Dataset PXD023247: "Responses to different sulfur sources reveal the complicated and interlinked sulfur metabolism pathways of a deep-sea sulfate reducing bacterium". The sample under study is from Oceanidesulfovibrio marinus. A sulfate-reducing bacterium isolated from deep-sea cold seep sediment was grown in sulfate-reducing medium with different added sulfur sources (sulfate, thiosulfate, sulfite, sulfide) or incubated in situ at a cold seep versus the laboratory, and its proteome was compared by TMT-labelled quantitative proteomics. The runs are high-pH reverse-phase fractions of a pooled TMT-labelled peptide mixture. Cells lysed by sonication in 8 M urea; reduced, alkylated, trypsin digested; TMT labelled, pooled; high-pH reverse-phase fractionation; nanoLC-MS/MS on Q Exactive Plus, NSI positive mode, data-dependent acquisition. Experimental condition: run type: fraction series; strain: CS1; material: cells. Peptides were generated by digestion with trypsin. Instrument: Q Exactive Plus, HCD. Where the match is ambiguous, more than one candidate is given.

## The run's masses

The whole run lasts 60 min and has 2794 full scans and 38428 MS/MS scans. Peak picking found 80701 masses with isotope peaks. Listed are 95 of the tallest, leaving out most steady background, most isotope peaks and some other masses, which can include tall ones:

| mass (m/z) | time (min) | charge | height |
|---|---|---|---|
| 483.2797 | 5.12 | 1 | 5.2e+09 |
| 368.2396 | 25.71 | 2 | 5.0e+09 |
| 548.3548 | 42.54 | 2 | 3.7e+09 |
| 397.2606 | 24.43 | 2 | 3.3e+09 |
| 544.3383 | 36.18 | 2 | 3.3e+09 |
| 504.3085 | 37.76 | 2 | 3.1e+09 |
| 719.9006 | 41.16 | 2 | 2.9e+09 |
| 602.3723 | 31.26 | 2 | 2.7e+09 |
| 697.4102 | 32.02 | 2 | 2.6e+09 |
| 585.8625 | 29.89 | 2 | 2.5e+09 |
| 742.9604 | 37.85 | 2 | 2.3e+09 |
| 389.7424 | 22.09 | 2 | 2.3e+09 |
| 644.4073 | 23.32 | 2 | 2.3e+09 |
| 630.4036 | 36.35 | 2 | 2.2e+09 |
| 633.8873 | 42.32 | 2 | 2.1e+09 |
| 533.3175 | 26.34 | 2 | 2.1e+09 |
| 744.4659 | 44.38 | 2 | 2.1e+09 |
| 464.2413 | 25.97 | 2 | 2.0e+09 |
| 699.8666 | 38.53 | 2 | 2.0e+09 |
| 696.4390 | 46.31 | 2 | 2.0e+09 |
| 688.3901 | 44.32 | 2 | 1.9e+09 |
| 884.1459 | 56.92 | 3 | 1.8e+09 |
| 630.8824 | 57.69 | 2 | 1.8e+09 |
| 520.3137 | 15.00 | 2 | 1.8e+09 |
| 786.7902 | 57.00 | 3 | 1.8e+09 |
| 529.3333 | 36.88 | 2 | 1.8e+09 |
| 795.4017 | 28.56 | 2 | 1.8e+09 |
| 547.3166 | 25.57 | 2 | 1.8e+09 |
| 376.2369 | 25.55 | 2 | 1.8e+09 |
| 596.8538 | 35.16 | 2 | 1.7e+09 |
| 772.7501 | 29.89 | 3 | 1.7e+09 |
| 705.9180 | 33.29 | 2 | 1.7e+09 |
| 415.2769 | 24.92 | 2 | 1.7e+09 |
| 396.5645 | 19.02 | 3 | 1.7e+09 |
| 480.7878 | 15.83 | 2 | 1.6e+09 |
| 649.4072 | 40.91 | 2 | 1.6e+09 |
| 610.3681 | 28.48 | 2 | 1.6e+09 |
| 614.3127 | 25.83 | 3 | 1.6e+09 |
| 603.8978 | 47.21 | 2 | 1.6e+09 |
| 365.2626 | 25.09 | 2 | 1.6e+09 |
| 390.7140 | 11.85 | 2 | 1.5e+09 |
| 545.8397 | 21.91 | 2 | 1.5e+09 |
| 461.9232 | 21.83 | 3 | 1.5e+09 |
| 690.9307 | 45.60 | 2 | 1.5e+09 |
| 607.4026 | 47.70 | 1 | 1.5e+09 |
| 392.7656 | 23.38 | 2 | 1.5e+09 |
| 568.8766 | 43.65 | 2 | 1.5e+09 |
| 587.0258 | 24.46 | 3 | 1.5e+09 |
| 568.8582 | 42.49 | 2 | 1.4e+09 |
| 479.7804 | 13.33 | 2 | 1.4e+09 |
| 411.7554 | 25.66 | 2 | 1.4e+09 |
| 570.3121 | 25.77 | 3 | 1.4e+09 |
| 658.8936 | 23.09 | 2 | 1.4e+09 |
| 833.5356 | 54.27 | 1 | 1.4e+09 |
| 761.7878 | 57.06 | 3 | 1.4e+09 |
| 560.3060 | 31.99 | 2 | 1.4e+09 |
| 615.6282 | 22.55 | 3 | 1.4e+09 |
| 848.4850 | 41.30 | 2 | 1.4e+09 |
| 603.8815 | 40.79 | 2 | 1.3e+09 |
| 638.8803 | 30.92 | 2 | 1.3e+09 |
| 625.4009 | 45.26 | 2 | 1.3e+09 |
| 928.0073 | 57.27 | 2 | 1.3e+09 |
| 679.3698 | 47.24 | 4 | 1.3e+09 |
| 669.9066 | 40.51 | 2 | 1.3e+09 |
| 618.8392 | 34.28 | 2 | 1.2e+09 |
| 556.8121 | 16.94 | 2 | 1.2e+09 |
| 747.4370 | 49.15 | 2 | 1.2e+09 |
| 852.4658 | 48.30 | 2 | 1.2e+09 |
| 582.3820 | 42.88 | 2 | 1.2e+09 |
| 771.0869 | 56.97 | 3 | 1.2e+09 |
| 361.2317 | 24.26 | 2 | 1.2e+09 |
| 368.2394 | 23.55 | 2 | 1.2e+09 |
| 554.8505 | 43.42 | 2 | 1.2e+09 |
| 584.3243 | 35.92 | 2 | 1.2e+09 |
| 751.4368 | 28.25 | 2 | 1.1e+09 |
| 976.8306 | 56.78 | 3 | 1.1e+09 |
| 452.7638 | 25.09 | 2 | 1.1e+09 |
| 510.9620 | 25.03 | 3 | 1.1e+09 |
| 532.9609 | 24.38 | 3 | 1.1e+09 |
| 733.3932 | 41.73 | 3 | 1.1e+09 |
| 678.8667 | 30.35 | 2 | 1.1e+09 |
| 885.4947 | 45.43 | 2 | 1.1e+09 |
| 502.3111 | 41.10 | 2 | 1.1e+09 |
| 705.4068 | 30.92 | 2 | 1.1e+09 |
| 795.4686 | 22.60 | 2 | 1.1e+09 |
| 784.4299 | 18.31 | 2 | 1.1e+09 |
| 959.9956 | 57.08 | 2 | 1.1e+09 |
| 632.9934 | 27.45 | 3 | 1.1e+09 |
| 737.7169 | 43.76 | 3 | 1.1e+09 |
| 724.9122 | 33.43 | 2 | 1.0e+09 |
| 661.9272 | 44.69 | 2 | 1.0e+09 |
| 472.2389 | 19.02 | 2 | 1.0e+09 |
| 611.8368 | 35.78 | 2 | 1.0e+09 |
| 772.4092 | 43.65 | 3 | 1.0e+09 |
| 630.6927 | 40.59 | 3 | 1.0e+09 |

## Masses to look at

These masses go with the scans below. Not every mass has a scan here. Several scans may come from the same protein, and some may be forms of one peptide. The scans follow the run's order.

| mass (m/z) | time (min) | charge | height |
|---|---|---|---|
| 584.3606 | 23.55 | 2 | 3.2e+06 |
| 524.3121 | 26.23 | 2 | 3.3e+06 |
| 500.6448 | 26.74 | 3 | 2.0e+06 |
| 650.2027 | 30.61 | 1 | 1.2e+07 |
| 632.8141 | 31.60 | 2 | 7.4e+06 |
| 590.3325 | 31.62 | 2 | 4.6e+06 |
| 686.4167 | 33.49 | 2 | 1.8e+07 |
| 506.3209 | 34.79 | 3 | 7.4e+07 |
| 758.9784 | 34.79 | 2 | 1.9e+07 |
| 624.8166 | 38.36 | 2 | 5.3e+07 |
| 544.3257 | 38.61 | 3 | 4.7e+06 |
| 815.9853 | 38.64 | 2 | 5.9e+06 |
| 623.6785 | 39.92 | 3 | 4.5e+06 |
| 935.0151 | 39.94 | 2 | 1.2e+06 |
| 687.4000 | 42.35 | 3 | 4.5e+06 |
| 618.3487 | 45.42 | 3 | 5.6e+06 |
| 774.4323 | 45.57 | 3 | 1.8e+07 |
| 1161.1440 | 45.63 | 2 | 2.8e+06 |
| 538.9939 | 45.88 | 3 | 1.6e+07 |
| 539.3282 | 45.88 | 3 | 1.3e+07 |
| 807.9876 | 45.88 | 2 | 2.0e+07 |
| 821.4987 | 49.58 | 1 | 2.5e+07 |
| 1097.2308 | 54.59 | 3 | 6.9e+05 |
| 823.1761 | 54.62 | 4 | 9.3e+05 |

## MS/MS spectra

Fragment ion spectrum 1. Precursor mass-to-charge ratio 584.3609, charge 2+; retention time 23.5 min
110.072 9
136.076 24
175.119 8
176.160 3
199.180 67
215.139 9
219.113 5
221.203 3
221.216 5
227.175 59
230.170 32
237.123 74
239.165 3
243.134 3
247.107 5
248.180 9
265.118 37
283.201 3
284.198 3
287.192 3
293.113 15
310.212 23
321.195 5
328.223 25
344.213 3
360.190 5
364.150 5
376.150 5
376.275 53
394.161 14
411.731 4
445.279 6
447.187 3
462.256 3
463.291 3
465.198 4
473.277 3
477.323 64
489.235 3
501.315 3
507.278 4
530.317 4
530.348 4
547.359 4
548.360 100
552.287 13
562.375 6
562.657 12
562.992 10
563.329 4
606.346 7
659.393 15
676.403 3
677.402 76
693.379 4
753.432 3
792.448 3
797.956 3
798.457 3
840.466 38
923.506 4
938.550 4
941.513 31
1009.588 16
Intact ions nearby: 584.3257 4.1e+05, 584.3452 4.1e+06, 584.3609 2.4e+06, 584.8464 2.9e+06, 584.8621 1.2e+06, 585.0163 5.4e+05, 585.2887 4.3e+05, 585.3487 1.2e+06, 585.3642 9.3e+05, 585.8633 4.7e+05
Peptide matches: {"(tmt)-GGYVSVK(tmt)": 0.90}
Matched peaks: 136.08 = immonium Y, 230.17 = tag ion, 287.19 = b(1), 344.21 = b(2), 376.28 = y(1), 507.28 = b(3), 562.38 = y(3), 606.35 = b(4), 693.38 = b(5), 792.45 = b(6)

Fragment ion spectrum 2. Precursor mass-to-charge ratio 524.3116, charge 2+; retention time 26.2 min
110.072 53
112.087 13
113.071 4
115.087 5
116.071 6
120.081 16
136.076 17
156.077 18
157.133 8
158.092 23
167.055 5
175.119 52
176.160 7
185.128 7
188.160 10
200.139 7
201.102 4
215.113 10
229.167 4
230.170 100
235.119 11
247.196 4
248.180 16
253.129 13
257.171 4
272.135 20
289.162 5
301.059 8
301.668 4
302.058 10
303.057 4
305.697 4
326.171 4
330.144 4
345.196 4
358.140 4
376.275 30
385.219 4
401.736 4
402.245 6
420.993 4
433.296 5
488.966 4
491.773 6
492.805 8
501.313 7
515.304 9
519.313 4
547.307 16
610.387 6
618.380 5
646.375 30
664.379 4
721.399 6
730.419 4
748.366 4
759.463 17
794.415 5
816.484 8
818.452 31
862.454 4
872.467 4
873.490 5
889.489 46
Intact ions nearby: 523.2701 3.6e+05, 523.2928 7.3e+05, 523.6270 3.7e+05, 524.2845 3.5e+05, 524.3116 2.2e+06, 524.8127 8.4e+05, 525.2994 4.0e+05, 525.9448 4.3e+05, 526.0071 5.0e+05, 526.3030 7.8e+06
Peptide matches: {"(tmt)-PGYVLGGR": 0.99}
Matched peaks: 112.09 = immonium R-NH3, 136.08 = immonium Y, 158.09 = y(1)-NH3, 175.12 = y(1), 215.11 = y(2)-NH3, 230.17 = tag ion, 272.14 = y(3)-NH3, 289.16 = y(3), 385.22 = y(4)-NH3, 402.25 = y(4), 501.31 = y(5), 515.30 = p-H2O²⁺, 519.31 = a(3), 547.31 = b(3), 618.38 = a(4), 646.38 = b(4), 664.38 = y(6), 721.40 = y(7), 759.46 = b(5), 816.48 = b(6)

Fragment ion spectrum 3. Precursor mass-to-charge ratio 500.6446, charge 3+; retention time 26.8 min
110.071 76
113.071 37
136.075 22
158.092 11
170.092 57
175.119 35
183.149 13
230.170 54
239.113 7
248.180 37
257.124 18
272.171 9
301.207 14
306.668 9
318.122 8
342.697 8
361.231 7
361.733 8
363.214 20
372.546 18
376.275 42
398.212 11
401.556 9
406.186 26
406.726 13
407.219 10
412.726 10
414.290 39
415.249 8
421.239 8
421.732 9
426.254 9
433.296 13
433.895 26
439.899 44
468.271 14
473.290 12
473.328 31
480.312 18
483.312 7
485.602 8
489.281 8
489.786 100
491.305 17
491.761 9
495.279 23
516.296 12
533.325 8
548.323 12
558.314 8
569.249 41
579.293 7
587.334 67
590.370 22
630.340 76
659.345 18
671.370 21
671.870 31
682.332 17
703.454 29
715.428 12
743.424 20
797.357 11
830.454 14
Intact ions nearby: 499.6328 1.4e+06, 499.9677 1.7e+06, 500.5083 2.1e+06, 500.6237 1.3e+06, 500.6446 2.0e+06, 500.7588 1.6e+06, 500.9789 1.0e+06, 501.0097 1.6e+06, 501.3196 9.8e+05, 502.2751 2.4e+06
Peptide matches: {"K(tmt)DNPILVDK(tmt)": 0.90}
Matched peaks: 230.17 = tag ion, 342.70 = b(4)²⁺, 376.28 = y(1), 473.29 = b(2), 491.31 = y(2), 587.33 = b(3), 590.37 = y(3), 703.45 = y(4)

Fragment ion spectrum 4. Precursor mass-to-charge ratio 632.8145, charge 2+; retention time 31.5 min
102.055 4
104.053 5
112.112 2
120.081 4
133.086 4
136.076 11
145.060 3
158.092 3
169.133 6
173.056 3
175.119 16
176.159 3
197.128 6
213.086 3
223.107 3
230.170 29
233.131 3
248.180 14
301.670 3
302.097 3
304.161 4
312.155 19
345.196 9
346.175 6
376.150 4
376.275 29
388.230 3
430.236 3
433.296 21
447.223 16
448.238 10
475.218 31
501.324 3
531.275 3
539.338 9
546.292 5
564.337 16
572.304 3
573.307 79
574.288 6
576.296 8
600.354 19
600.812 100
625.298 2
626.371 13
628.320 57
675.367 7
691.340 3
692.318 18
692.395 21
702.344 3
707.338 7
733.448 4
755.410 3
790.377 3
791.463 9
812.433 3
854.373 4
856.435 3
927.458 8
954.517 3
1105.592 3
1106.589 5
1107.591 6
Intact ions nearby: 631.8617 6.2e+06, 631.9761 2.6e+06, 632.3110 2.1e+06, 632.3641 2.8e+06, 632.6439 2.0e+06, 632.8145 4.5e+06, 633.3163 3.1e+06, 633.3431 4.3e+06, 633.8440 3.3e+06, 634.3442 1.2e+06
Peptide matches: {"(tmt)-DLDPWSM(ox)R": 0.95}
Matched peaks: 104.05 = immonium M, 158.09 = y(1)-NH3, 175.12 = y(1), 230.17 = tag ion, 345.20 = b(1), 573.31 = b(3), 600.81 = p-CH4SO²⁺, 628.32 = y(5)-CH4SO, 692.32 = y(5), 856.44 = b(5)

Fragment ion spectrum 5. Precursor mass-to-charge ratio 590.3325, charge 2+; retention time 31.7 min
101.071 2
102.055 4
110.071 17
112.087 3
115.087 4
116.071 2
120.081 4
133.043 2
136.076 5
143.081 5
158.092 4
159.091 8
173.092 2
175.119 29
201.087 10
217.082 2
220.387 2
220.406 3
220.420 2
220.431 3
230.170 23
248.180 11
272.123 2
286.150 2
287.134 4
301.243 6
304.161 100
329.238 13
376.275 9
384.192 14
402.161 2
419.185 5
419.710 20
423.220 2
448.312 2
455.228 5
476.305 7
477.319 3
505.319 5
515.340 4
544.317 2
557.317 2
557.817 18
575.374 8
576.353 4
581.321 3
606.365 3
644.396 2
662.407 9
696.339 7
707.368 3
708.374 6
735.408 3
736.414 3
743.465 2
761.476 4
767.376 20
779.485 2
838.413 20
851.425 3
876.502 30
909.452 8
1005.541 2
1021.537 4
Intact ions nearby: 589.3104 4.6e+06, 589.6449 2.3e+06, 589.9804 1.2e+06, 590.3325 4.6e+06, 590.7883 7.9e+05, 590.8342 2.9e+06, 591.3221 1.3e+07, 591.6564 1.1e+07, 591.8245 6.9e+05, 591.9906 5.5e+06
Peptide matches: {"(tmt)-VFVSVN(deam)ER": 0.99}
Matched peaks: 102.06 = immonium E, 112.09 = immonium R-NH3, 120.08 = immonium F, 158.09 = y(1)-NH3, 175.12 = y(1), 230.17 = tag ion, 286.15 = y(2)-H2O, 287.13 = y(2)-NH3, 301.24 = a(1), 304.16 = y(2), 329.24 = b(1), 402.16 = y(3)-NH3, 419.19 = y(3), 448.31 = a(2), 476.31 = b(2), 575.37 = b(3), 581.32 = p-H2O²⁺, 644.40 = b(4)-H2O, 662.41 = b(4), 743.47 = b(5)-H2O, 761.48 = b(5), 851.43 = y(7), 876.50 = b(6), 1005.54 = b(7)

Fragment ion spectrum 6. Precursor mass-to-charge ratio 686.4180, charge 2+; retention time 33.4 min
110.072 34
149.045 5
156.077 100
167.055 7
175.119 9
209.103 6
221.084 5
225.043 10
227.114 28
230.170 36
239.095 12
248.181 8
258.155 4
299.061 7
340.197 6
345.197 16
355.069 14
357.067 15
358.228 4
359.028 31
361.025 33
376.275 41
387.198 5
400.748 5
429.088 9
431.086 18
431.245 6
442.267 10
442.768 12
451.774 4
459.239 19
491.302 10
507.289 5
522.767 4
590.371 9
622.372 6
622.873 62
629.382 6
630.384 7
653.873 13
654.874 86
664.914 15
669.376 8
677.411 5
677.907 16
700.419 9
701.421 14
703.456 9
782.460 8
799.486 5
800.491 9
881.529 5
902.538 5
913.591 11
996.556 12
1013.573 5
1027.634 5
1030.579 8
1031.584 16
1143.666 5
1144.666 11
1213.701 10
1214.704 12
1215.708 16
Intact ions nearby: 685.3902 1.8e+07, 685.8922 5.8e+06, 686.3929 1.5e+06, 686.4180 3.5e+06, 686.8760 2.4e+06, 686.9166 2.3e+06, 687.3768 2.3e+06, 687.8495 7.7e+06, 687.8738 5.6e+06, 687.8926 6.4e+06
Relative to scan 3, the neutral mass is about 128.09 Da lighter. The peaks in common include scan 3's y(1), y(2), y(3) and y(4). Moved by the same mass: scan 3's b(2) to 345.20 (b(1) here), b(3) to 459.24 (b(2) here).
Peptide matches: {"(tmt)-DNPILVDK(tmt)": 0.99}
Matched peaks: 230.17 = tag ion, 345.20 = b(1), 376.28 = y(1), 431.25 = a(2), 459.24 = b(2), 491.30 = y(2), 590.37 = y(3), 669.38 = b(4), 677.41 = p-H2O²⁺, 677.91 = p-NH3²⁺, 703.46 = y(4), 782.46 = b(5), 881.53 = b(6), 913.59 = y(6), 996.56 = b(7), 1027.63 = y(7)

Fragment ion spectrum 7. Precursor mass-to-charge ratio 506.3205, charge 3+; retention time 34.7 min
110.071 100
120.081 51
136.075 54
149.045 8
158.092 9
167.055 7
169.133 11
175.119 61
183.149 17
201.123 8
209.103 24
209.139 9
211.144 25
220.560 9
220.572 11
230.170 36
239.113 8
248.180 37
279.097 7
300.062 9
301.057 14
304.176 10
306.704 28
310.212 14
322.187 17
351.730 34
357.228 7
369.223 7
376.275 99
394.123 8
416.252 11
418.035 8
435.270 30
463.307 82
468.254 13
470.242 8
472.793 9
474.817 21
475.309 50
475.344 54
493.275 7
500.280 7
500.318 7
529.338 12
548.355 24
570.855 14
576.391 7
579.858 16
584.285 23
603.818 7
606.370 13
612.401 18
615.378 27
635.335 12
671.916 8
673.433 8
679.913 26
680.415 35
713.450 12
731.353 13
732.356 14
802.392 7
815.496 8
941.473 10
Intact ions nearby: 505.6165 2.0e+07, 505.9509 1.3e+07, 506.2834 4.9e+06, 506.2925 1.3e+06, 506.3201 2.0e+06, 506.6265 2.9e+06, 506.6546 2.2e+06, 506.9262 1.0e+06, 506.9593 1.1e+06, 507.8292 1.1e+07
Peptide matches: {"(tmt)-K(tmt)DELLTAIR": 0.99}
Matched peaks: 158.09 = y(1)-NH3, 175.12 = y(1), 230.17 = tag ion, 351.73 = b(2)²⁺, 416.25 = b(3)²⁺, 472.79 = b(4)²⁺, 500.32 = p-H2O³⁺, 529.34 = b(5)²⁺, 570.86 = b(6)-H2O²⁺, 579.86 = b(6)²⁺, 606.37 = b(7)-H2O²⁺, 615.38 = b(7)²⁺, 671.92 = b(8)²⁺, 815.50 = y(7)

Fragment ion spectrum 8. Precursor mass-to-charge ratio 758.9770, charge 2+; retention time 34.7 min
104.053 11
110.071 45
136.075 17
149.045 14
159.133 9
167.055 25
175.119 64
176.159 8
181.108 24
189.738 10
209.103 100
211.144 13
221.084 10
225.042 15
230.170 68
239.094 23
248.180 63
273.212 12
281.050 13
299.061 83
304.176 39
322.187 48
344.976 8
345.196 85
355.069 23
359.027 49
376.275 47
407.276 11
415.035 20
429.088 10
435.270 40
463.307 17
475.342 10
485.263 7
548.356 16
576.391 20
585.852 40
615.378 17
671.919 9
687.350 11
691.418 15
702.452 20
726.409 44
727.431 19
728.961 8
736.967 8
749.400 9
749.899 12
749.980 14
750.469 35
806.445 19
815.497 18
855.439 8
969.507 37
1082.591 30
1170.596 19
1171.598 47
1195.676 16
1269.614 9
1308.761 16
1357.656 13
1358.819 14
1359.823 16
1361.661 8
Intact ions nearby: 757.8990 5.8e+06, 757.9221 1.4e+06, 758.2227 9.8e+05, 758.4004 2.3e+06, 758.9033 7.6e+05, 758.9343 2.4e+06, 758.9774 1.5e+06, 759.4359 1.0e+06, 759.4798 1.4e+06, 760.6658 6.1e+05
The same neutral mass as scan 7, at another charge and at about the same time. Recurring here: that scan's b(7)²⁺, b(8)²⁺, y(1) and y(7).
Peptide matches: {"(tmt)-K(tmt)DELLTAIR": 0.90}
Matched peaks: 175.12 = y(1), 230.17 = tag ion, 615.38 = b(7)²⁺, 671.92 = b(8)²⁺, 702.45 = b(2), 750.47 = p-NH3²⁺, 815.50 = y(7)

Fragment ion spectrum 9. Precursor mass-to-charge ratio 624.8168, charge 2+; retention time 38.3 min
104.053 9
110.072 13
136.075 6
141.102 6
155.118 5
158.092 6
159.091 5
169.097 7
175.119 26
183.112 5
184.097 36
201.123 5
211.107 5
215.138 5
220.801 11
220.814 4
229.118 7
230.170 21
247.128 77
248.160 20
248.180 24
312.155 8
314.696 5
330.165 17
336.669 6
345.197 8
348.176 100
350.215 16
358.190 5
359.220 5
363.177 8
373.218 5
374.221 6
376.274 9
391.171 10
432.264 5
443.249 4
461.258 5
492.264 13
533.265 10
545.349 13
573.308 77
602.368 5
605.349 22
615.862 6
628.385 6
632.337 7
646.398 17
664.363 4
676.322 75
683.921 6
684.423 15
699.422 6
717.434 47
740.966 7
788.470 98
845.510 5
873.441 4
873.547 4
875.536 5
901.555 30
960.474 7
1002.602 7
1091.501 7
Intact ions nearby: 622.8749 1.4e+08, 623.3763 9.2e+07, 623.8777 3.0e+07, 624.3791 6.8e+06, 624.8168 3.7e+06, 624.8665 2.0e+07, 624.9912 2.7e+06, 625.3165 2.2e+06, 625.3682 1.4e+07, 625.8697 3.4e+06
Against scan 4, the neutral mass is about 16.00 Da lighter. Recurring here: that scan's b(1), b(3) and y(1). Shifted by that mass: scan 4's y(5) to 676.32.
Peptide matches: {"(tmt)-DLDPWSMR": 0.85}
Matched peaks: 104.05 = immonium M, 158.09 = y(1)-NH3, 159.09 = immonium W, 175.12 = y(1), 230.17 = tag ion, 345.20 = b(1), 573.31 = b(3), 676.32 = y(5)

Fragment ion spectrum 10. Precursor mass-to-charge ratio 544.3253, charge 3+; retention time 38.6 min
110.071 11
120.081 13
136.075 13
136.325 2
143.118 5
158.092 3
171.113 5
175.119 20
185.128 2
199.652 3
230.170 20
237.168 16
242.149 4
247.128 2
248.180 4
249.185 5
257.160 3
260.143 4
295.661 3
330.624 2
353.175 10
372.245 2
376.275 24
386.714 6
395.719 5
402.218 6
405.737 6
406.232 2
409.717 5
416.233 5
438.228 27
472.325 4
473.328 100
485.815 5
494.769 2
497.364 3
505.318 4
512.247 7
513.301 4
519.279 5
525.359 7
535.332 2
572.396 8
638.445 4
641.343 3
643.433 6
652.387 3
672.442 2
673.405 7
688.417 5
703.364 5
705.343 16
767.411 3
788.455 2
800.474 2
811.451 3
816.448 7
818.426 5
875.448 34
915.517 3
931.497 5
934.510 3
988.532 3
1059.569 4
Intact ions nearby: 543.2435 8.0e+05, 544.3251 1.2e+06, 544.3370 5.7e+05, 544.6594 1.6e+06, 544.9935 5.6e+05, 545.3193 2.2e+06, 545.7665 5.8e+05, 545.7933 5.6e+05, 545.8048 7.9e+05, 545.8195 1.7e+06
Peptide matches: {"(tmt)-AAM(ox)ADIGLAVPK(tmt)": 0.99}
Matched peaks: 143.12 = IG-CO internal, 171.11 = IG internal, 185.13 = LA internal, 230.17 = tag ion, 237.17 = y(2)²⁺, 242.15 = GLA internal, 372.25 = b(2), 376.28 = y(1), 473.33 = y(2), 519.28 = b(3), 572.40 = y(3), 641.34 = b(5)-CH4SO, 643.43 = y(4), 705.34 = b(5), 811.45 = b(7)-CH4SO, 818.43 = b(6), 875.45 = b(7), 988.53 = b(8), 1059.57 = b(9)

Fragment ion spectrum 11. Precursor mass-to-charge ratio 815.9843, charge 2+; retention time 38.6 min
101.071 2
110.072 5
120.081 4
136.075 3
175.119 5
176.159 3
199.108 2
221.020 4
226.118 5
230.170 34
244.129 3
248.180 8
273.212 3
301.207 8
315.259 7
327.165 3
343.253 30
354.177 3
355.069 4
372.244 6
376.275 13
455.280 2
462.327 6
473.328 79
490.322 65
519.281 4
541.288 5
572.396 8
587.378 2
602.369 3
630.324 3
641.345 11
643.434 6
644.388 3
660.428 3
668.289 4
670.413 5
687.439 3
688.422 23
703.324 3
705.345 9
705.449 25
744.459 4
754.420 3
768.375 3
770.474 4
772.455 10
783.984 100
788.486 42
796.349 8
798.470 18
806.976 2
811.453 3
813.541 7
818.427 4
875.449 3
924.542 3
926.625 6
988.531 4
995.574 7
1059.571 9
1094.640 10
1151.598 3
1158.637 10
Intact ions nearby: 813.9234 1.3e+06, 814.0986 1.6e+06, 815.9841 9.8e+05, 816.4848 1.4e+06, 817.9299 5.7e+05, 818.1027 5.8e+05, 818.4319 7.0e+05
The same neutral mass as scan 10, at another charge and at about the same time. The peaks in common include that scan's b(6), b(7), b(8), b(9), y(1), y(2), y(3) and y(4).
Peptide matches: {"(tmt)-AAM(ox)ADIGLAVPK(tmt)": 0.99}
Matched peaks: 230.17 = tag ion, 273.21 = a(1), 301.21 = b(1), 372.24 = b(2), 376.28 = y(1), 455.28 = b(3)-CH4SO, 473.33 = y(2), 519.28 = b(3), 572.40 = y(3), 641.35 = b(5)-CH4SO, 643.43 = y(4), 705.35 = b(5), 783.98 = p-CH4SO²⁺, 806.98 = p-H2O²⁺, 811.45 = b(7)-CH4SO, 813.54 = y(6), 818.43 = b(6), 875.45 = b(7), 926.63 = y(7), 988.53 = b(8), 995.57 = b(9)-CH4SO, 1059.57 = b(9), 1094.64 = b(10)-CH4SO, 1158.64 = b(10)

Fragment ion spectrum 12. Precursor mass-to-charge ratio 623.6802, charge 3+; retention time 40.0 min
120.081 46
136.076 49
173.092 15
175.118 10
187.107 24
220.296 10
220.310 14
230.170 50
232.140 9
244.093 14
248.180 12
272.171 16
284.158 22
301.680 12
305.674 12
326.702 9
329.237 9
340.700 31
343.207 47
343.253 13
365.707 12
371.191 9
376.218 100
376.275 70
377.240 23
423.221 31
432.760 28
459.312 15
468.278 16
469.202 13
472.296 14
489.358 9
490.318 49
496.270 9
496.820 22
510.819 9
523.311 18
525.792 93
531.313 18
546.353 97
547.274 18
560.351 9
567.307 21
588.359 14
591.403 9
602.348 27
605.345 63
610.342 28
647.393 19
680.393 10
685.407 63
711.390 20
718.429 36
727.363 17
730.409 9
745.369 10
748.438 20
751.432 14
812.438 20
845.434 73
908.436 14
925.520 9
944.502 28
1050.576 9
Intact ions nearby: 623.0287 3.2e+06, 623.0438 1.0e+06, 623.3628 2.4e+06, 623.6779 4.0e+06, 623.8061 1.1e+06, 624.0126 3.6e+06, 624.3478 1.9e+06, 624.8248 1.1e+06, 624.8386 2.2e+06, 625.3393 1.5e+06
Peptide matches: {"(tmt)-FPGAQDVLTTSM(ox)K(tmt)": 0.99}
Matched peaks: 120.08 = immonium F, 230.17 = tag ion, 305.67 = y(3)²⁺, 376.28 = y(1), 377.24 = b(1), 459.31 = y(2)-CH4SO, 469.20 = PGAQD internal, 523.31 = y(2), 531.31 = b(3), 602.35 = b(4), 610.34 = y(3), 647.39 = y(4)-CH4SO, 711.39 = y(4), 730.41 = b(5), 748.44 = y(5)-CH4SO, 812.44 = y(5), 845.43 = b(6), 925.52 = y(6), 944.50 = b(7)

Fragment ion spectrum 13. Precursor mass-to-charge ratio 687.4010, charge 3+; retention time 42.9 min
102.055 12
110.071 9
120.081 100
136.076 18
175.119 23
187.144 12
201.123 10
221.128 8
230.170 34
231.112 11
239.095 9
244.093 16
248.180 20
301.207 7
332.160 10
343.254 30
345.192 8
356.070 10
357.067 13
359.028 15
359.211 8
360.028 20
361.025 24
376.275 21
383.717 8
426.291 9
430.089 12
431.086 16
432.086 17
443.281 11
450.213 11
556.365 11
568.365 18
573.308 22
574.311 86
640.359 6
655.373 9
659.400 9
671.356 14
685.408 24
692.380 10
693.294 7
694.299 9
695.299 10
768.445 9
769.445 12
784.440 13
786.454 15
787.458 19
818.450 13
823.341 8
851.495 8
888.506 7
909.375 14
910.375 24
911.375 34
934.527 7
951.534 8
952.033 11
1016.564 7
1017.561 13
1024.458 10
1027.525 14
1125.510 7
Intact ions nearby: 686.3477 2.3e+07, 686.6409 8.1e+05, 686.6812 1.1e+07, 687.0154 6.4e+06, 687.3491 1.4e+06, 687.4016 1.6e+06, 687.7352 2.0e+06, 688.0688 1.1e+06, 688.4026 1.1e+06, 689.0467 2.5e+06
Peptide matches: {"(tmt)-EIGYPVVVRPGYVLGGR": 0.70}
Matched peaks: 102.06 = immonium E, 136.08 = immonium Y, 175.12 = y(1), 230.17 = tag ion, 359.21 = b(1), 692.38 = b(4), 818.45 = y(8), 851.50 = y(16)²⁺, 888.51 = b(6), 934.53 = b(16)-H2O²⁺

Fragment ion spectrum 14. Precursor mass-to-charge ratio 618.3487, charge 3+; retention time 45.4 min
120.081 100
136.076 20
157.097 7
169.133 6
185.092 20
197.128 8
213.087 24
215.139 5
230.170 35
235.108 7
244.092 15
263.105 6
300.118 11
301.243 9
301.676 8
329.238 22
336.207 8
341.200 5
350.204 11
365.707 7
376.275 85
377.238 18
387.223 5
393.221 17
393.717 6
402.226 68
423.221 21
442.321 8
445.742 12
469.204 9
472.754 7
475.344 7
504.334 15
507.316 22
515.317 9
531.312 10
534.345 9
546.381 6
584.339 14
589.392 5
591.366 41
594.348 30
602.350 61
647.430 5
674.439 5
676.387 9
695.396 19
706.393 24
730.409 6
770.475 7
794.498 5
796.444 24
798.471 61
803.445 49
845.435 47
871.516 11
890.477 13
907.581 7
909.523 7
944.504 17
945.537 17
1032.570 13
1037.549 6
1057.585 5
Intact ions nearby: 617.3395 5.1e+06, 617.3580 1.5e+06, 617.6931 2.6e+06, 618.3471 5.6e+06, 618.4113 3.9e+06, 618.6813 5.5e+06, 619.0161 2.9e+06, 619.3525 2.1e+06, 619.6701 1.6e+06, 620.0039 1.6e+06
Against scan 12, the neutral mass is about 15.99 Da lighter. The peaks in common include that scan's b(1), b(3), b(4), b(5), b(6), b(7) and y(1). Moved by the same mass: scan 12's y(2) to 507.32, y(3) to 594.35, y(4) to 695.40, y(5) to 796.44, y(6) to 909.52.
Peptide matches: {"(tmt)-FPGAQDVLTTSMK(tmt)": 0.99}
Matched peaks: 120.08 = immonium F, 230.17 = tag ion, 376.28 = y(1), 377.24 = b(1), 469.20 = PGAQD internal, 507.32 = y(2), 531.31 = b(3), 584.34 = b(4)-H2O, 594.35 = y(3), 602.35 = b(4), 695.40 = y(4), 730.41 = b(5), 796.44 = y(5), 845.44 = b(6), 909.52 = y(6), 944.50 = b(7), 1057.59 = b(8)
Further peaks fit a co-eluting peptide: (tmt)-VIFIGTK(tmt) (2+, m/z 618.41): 442.32 = b(2), 534.35 = y(3), 589.39 = b(3), 647.43 = y(4), 794.50 = y(5), 907.58 = y(6)

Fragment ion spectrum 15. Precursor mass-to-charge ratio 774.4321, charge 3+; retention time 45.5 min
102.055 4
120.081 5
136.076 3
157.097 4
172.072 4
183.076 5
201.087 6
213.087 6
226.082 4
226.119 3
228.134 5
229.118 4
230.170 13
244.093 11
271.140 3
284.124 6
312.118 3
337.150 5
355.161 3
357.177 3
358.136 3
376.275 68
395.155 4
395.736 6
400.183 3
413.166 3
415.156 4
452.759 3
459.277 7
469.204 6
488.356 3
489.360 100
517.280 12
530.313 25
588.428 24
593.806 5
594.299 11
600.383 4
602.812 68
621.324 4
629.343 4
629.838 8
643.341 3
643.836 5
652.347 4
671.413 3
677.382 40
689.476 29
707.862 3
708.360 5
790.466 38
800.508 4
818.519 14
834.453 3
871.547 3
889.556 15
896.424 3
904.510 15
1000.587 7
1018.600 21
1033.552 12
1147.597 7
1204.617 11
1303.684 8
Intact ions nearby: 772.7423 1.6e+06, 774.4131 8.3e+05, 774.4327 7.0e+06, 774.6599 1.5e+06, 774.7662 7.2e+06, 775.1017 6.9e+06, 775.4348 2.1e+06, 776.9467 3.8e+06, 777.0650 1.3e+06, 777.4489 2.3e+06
Peptide matches: {"(tmt)-GTAAFLNENGVEAETVLK(tmt)": 0.99}
Matched peaks: 102.06 = immonium E, 120.08 = immonium F, 157.10 = GV internal, 172.07 = NG internal, 183.08 = EA-H2O internal, 201.09 = EA internal, 226.08 = NE-H2O internal, 228.13 = LN internal, 229.12 = VE internal, 230.17 = tag ion, 244.09 = NE internal, 271.14 = NGV internal, 357.18 = LNE internal, 358.14 = NEN internal, 376.28 = y(1), 400.18 = ENGV internal, 415.16 = NENG internal, 459.28 = b(3), 489.36 = y(2), 530.31 = b(4), 588.43 = y(3), 677.38 = b(5), 689.48 = y(4), 790.47 = b(6), 800.51 = y(5)-H2O, 818.52 = y(5), 871.55 = y(6)-H2O, 889.56 = y(6), 904.51 = b(7), 1000.59 = y(7)-H2O, 1018.60 = y(7), 1033.55 = b(8), 1147.60 = b(9), 1204.62 = b(10), 1303.68 = b(11)

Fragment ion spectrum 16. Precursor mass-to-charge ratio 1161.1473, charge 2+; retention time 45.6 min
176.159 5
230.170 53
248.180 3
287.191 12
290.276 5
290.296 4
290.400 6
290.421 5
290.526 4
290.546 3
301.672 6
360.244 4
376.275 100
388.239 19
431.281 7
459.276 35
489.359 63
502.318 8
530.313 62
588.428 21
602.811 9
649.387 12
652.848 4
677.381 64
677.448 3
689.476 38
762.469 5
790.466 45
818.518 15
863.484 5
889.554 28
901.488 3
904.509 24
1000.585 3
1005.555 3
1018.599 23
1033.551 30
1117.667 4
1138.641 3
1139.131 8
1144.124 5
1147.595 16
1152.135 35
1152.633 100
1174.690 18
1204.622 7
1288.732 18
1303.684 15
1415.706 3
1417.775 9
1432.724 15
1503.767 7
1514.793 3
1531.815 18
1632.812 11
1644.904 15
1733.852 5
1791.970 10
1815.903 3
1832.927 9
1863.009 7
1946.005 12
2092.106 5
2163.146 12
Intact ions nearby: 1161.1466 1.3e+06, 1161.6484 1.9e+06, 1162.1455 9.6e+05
Same neutral mass as scan 15, in a different charge state and at about the same time. The peaks in common include that scan's b(11), y(1), y(2), y(3), y(4), y(5), y(6) and y(7).
Peptide matches: {"(tmt)-GTAAFLNENGVEAETVLK(tmt)": 0.99}
Matched peaks: 230.17 = tag ion, 287.19 = b(1), 360.24 = a(2), 376.28 = y(1), 388.24 = b(2), 431.28 = a(3), 459.28 = b(3), 489.36 = y(2), 502.32 = a(4), 530.31 = b(4), 588.43 = y(3), 649.39 = a(5), 677.38 = b(5), 689.48 = y(4), 762.47 = a(6), 790.47 = b(6), 818.52 = y(5), 889.55 = y(6), 904.51 = b(7), 1000.59 = y(7)-H2O, 1005.56 = a(8), 1018.60 = y(7), 1033.55 = b(8), 1117.67 = y(8), 1147.60 = b(9), 1152.14 = p-H2O²⁺, 1152.63 = p-NH3²⁺, 1174.69 = y(9), 1204.62 = b(10), 1288.73 = y(10), 1303.68 = b(11), 1415.71 = b(12)-NH3, 1417.78 = y(11), 1432.72 = b(12), 1503.77 = b(13), 1514.79 = y(12)-NH3, 1531.82 = y(12), 1632.81 = b(14), 1644.90 = y(13), 1733.85 = b(15), 1791.97 = y(14), 1815.90 = b(16)-NH3, 1832.93 = b(16), 1863.01 = y(15), 1946.01 = b(17)

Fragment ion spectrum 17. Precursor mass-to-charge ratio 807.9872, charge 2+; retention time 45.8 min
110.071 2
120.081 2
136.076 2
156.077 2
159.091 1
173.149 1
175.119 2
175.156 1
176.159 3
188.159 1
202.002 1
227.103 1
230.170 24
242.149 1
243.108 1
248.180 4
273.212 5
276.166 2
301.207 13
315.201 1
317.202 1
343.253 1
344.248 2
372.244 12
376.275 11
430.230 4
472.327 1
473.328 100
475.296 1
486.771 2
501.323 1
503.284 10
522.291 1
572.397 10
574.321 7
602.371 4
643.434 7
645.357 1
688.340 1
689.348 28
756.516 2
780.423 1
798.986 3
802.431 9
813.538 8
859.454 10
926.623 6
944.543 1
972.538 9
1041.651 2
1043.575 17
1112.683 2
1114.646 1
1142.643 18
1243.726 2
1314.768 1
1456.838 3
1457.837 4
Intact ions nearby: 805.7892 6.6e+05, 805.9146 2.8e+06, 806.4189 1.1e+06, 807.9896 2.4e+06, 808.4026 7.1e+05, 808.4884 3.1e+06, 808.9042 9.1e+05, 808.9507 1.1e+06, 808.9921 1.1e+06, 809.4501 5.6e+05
Relative to scan 11, the neutral mass is about 15.99 Da lighter. The peaks in common include scan 11's b(1), b(2), y(1), y(2), y(3), y(4), y(6) and y(7). Shifted by that mass: scan 11's b(3) to 503.28, b(5) to 689.35, b(6) to 802.43, b(7) to 859.45, b(8) to 972.54.
Peptide matches: {"(tmt)-AAMADIGLAVPK(tmt)": 0.99}
Matched peaks: 230.17 = tag ion, 242.15 = GLA internal, 273.21 = a(1), 301.21 = b(1), 344.25 = a(2), 372.24 = b(2), 376.28 = y(1), 473.33 = y(2), 503.28 = b(3), 572.40 = y(3), 574.32 = b(4), 643.43 = y(4), 689.35 = b(5), 756.52 = y(5), 798.99 = p-H2O²⁺, 802.43 = b(6), 813.54 = y(6), 859.45 = b(7), 926.62 = y(7), 944.54 = a(8), 972.54 = b(8), 1041.65 = y(8), 1043.58 = b(9), 1112.68 = y(9), 1114.65 = a(10), 1142.64 = b(10), 1243.73 = y(10), 1314.77 = y(11)

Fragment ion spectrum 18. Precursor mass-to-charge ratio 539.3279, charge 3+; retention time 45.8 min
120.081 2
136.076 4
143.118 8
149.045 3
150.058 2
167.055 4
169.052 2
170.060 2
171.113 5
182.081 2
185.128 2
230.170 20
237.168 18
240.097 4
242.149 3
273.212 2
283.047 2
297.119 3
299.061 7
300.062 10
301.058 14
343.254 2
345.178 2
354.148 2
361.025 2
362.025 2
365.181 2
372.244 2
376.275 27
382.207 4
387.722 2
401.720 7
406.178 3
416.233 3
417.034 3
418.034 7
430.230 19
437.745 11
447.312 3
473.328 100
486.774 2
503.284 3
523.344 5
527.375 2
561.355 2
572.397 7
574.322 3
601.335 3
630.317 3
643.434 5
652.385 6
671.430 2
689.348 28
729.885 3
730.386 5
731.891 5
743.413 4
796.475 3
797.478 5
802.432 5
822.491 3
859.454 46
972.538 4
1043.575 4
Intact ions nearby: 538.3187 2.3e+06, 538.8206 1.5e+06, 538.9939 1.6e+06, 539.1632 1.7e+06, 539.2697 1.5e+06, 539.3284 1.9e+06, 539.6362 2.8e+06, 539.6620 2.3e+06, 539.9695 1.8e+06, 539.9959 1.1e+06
Peptide matches: {"(tmt)-AAMADIGLAVPK(tmt) picked at isotope +1": 0.99}
Matched peaks: 143.12 = IG-CO internal, 171.11 = IG internal, 185.13 = LA internal, 230.17 = tag ion, 237.17 = y(2)²⁺, 242.15 = GLA internal, 273.21 = a(1), 372.24 = b(2), 376.28 = y(1), 473.33 = y(2), 503.28 = b(3), 572.40 = y(3), 574.32 = b(4), 643.43 = y(4), 689.35 = b(5), 802.43 = b(6), 859.45 = b(7), 972.54 = b(8), 1043.58 = b(9)

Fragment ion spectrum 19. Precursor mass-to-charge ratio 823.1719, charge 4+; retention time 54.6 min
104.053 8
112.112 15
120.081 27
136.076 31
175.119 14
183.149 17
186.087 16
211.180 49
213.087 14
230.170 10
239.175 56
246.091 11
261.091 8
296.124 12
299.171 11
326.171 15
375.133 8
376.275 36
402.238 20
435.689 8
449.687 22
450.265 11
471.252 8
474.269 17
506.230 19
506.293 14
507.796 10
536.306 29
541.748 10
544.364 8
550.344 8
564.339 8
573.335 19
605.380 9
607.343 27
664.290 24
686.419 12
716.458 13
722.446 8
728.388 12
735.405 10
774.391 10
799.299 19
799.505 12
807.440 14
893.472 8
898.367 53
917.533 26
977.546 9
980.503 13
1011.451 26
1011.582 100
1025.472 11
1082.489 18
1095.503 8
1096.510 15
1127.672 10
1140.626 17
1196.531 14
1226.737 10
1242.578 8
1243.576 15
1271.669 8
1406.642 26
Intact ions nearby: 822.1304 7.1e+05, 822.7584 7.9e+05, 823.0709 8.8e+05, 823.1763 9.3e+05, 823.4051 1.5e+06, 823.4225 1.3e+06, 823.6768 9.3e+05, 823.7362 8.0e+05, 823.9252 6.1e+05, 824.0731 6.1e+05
Peptide matches: {"(tmt)-IM(ox)LIGSGPIVIGQAC(cam)EFDYSGTQAC(cam)K(tmt)": 0.90}
Matched peaks: 104.05 = immonium M, 120.08 = immonium F, 136.08 = immonium Y, 230.17 = tag ion, 299.17 = IGQ internal, 376.28 = y(1), 536.31 = y(2), 607.34 = y(3), 716.46 = b(4), 735.41 = y(4), 893.47 = y(6), 917.53 = b(7), 980.50 = y(7), 1127.67 = b(9), 1226.74 = b(10)

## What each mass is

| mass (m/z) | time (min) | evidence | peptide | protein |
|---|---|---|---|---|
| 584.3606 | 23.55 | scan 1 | (tmt)-GGYVSVK(tmt) | carB |
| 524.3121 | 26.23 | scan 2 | (tmt)-PGYVLGGR | carB |
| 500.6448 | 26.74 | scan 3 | K(tmt)DNPILVDK(tmt) | carB |
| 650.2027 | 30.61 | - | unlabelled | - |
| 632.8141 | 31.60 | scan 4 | (tmt)-DLDPWSM(ox)R | carB |
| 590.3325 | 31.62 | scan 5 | (tmt)-VFVSVN(deam)ER | carB |
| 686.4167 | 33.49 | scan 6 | (tmt)-DNPILVDK(tmt) | carB |
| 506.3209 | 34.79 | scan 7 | (tmt)-K(tmt)DELLTAIR | carB |
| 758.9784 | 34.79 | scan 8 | (tmt)-K(tmt)DELLTAIR | carB |
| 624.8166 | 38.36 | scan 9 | (tmt)-DLDPWSMR | carB |
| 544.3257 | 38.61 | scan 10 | (tmt)-AAM(ox)ADIGLAVPK(tmt) | carB |
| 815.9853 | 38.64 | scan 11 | (tmt)-AAM(ox)ADIGLAVPK(tmt) | carB |
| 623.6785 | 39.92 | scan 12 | (tmt)-FPGAQDVLTTSM(ox)K(tmt) | carB |
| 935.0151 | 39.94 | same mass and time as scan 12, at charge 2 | (tmt)-FPGAQDVLTTSM(ox)K(tmt) | carB |
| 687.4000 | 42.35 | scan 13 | (tmt)-EIGYPVVVRPGYVLGGR (uncertain) | carB, if the peptide is right |
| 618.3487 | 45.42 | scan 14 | (tmt)-FPGAQDVLTTSMK(tmt) | carB |
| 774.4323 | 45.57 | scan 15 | (tmt)-GTAAFLNENGVEAETVLK(tmt) | carB |
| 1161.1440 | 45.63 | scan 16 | (tmt)-GTAAFLNENGVEAETVLK(tmt) | carB |
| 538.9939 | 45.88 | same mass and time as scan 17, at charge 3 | (tmt)-AAMADIGLAVPK(tmt) | carB |
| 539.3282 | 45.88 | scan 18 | (tmt)-AAMADIGLAVPK(tmt) picked at isotope +1 | carB |
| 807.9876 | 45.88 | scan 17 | (tmt)-AAMADIGLAVPK(tmt) | carB |
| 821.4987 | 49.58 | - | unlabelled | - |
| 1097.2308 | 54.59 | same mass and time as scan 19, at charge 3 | (tmt)-IM(ox)LIGSGPIVIGQAC(cam)EFDYSGTQAC(cam)K(tmt) | carB |
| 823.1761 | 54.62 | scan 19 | (tmt)-IM(ox)LIGSGPIVIGQAC(cam)EFDYSGTQAC(cam)K(tmt) | carB |

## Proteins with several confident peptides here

- Scans 1, 2, 3, 4, 5, 6, 7, 8, 9, 10, 11, 12, 14, 15, 16, 17, 18 and 19: 11 peptides of Carbamoyl phosphate synthase large chain (carB, A0ABX6NID7). These scans cover residues 10-35, 134-145, 366-378, 428-436, 729-736, 764-772, 894-901, 903-909, 963-970 and 995-1012 of its 1095 residues. Scan 13 may belong here too.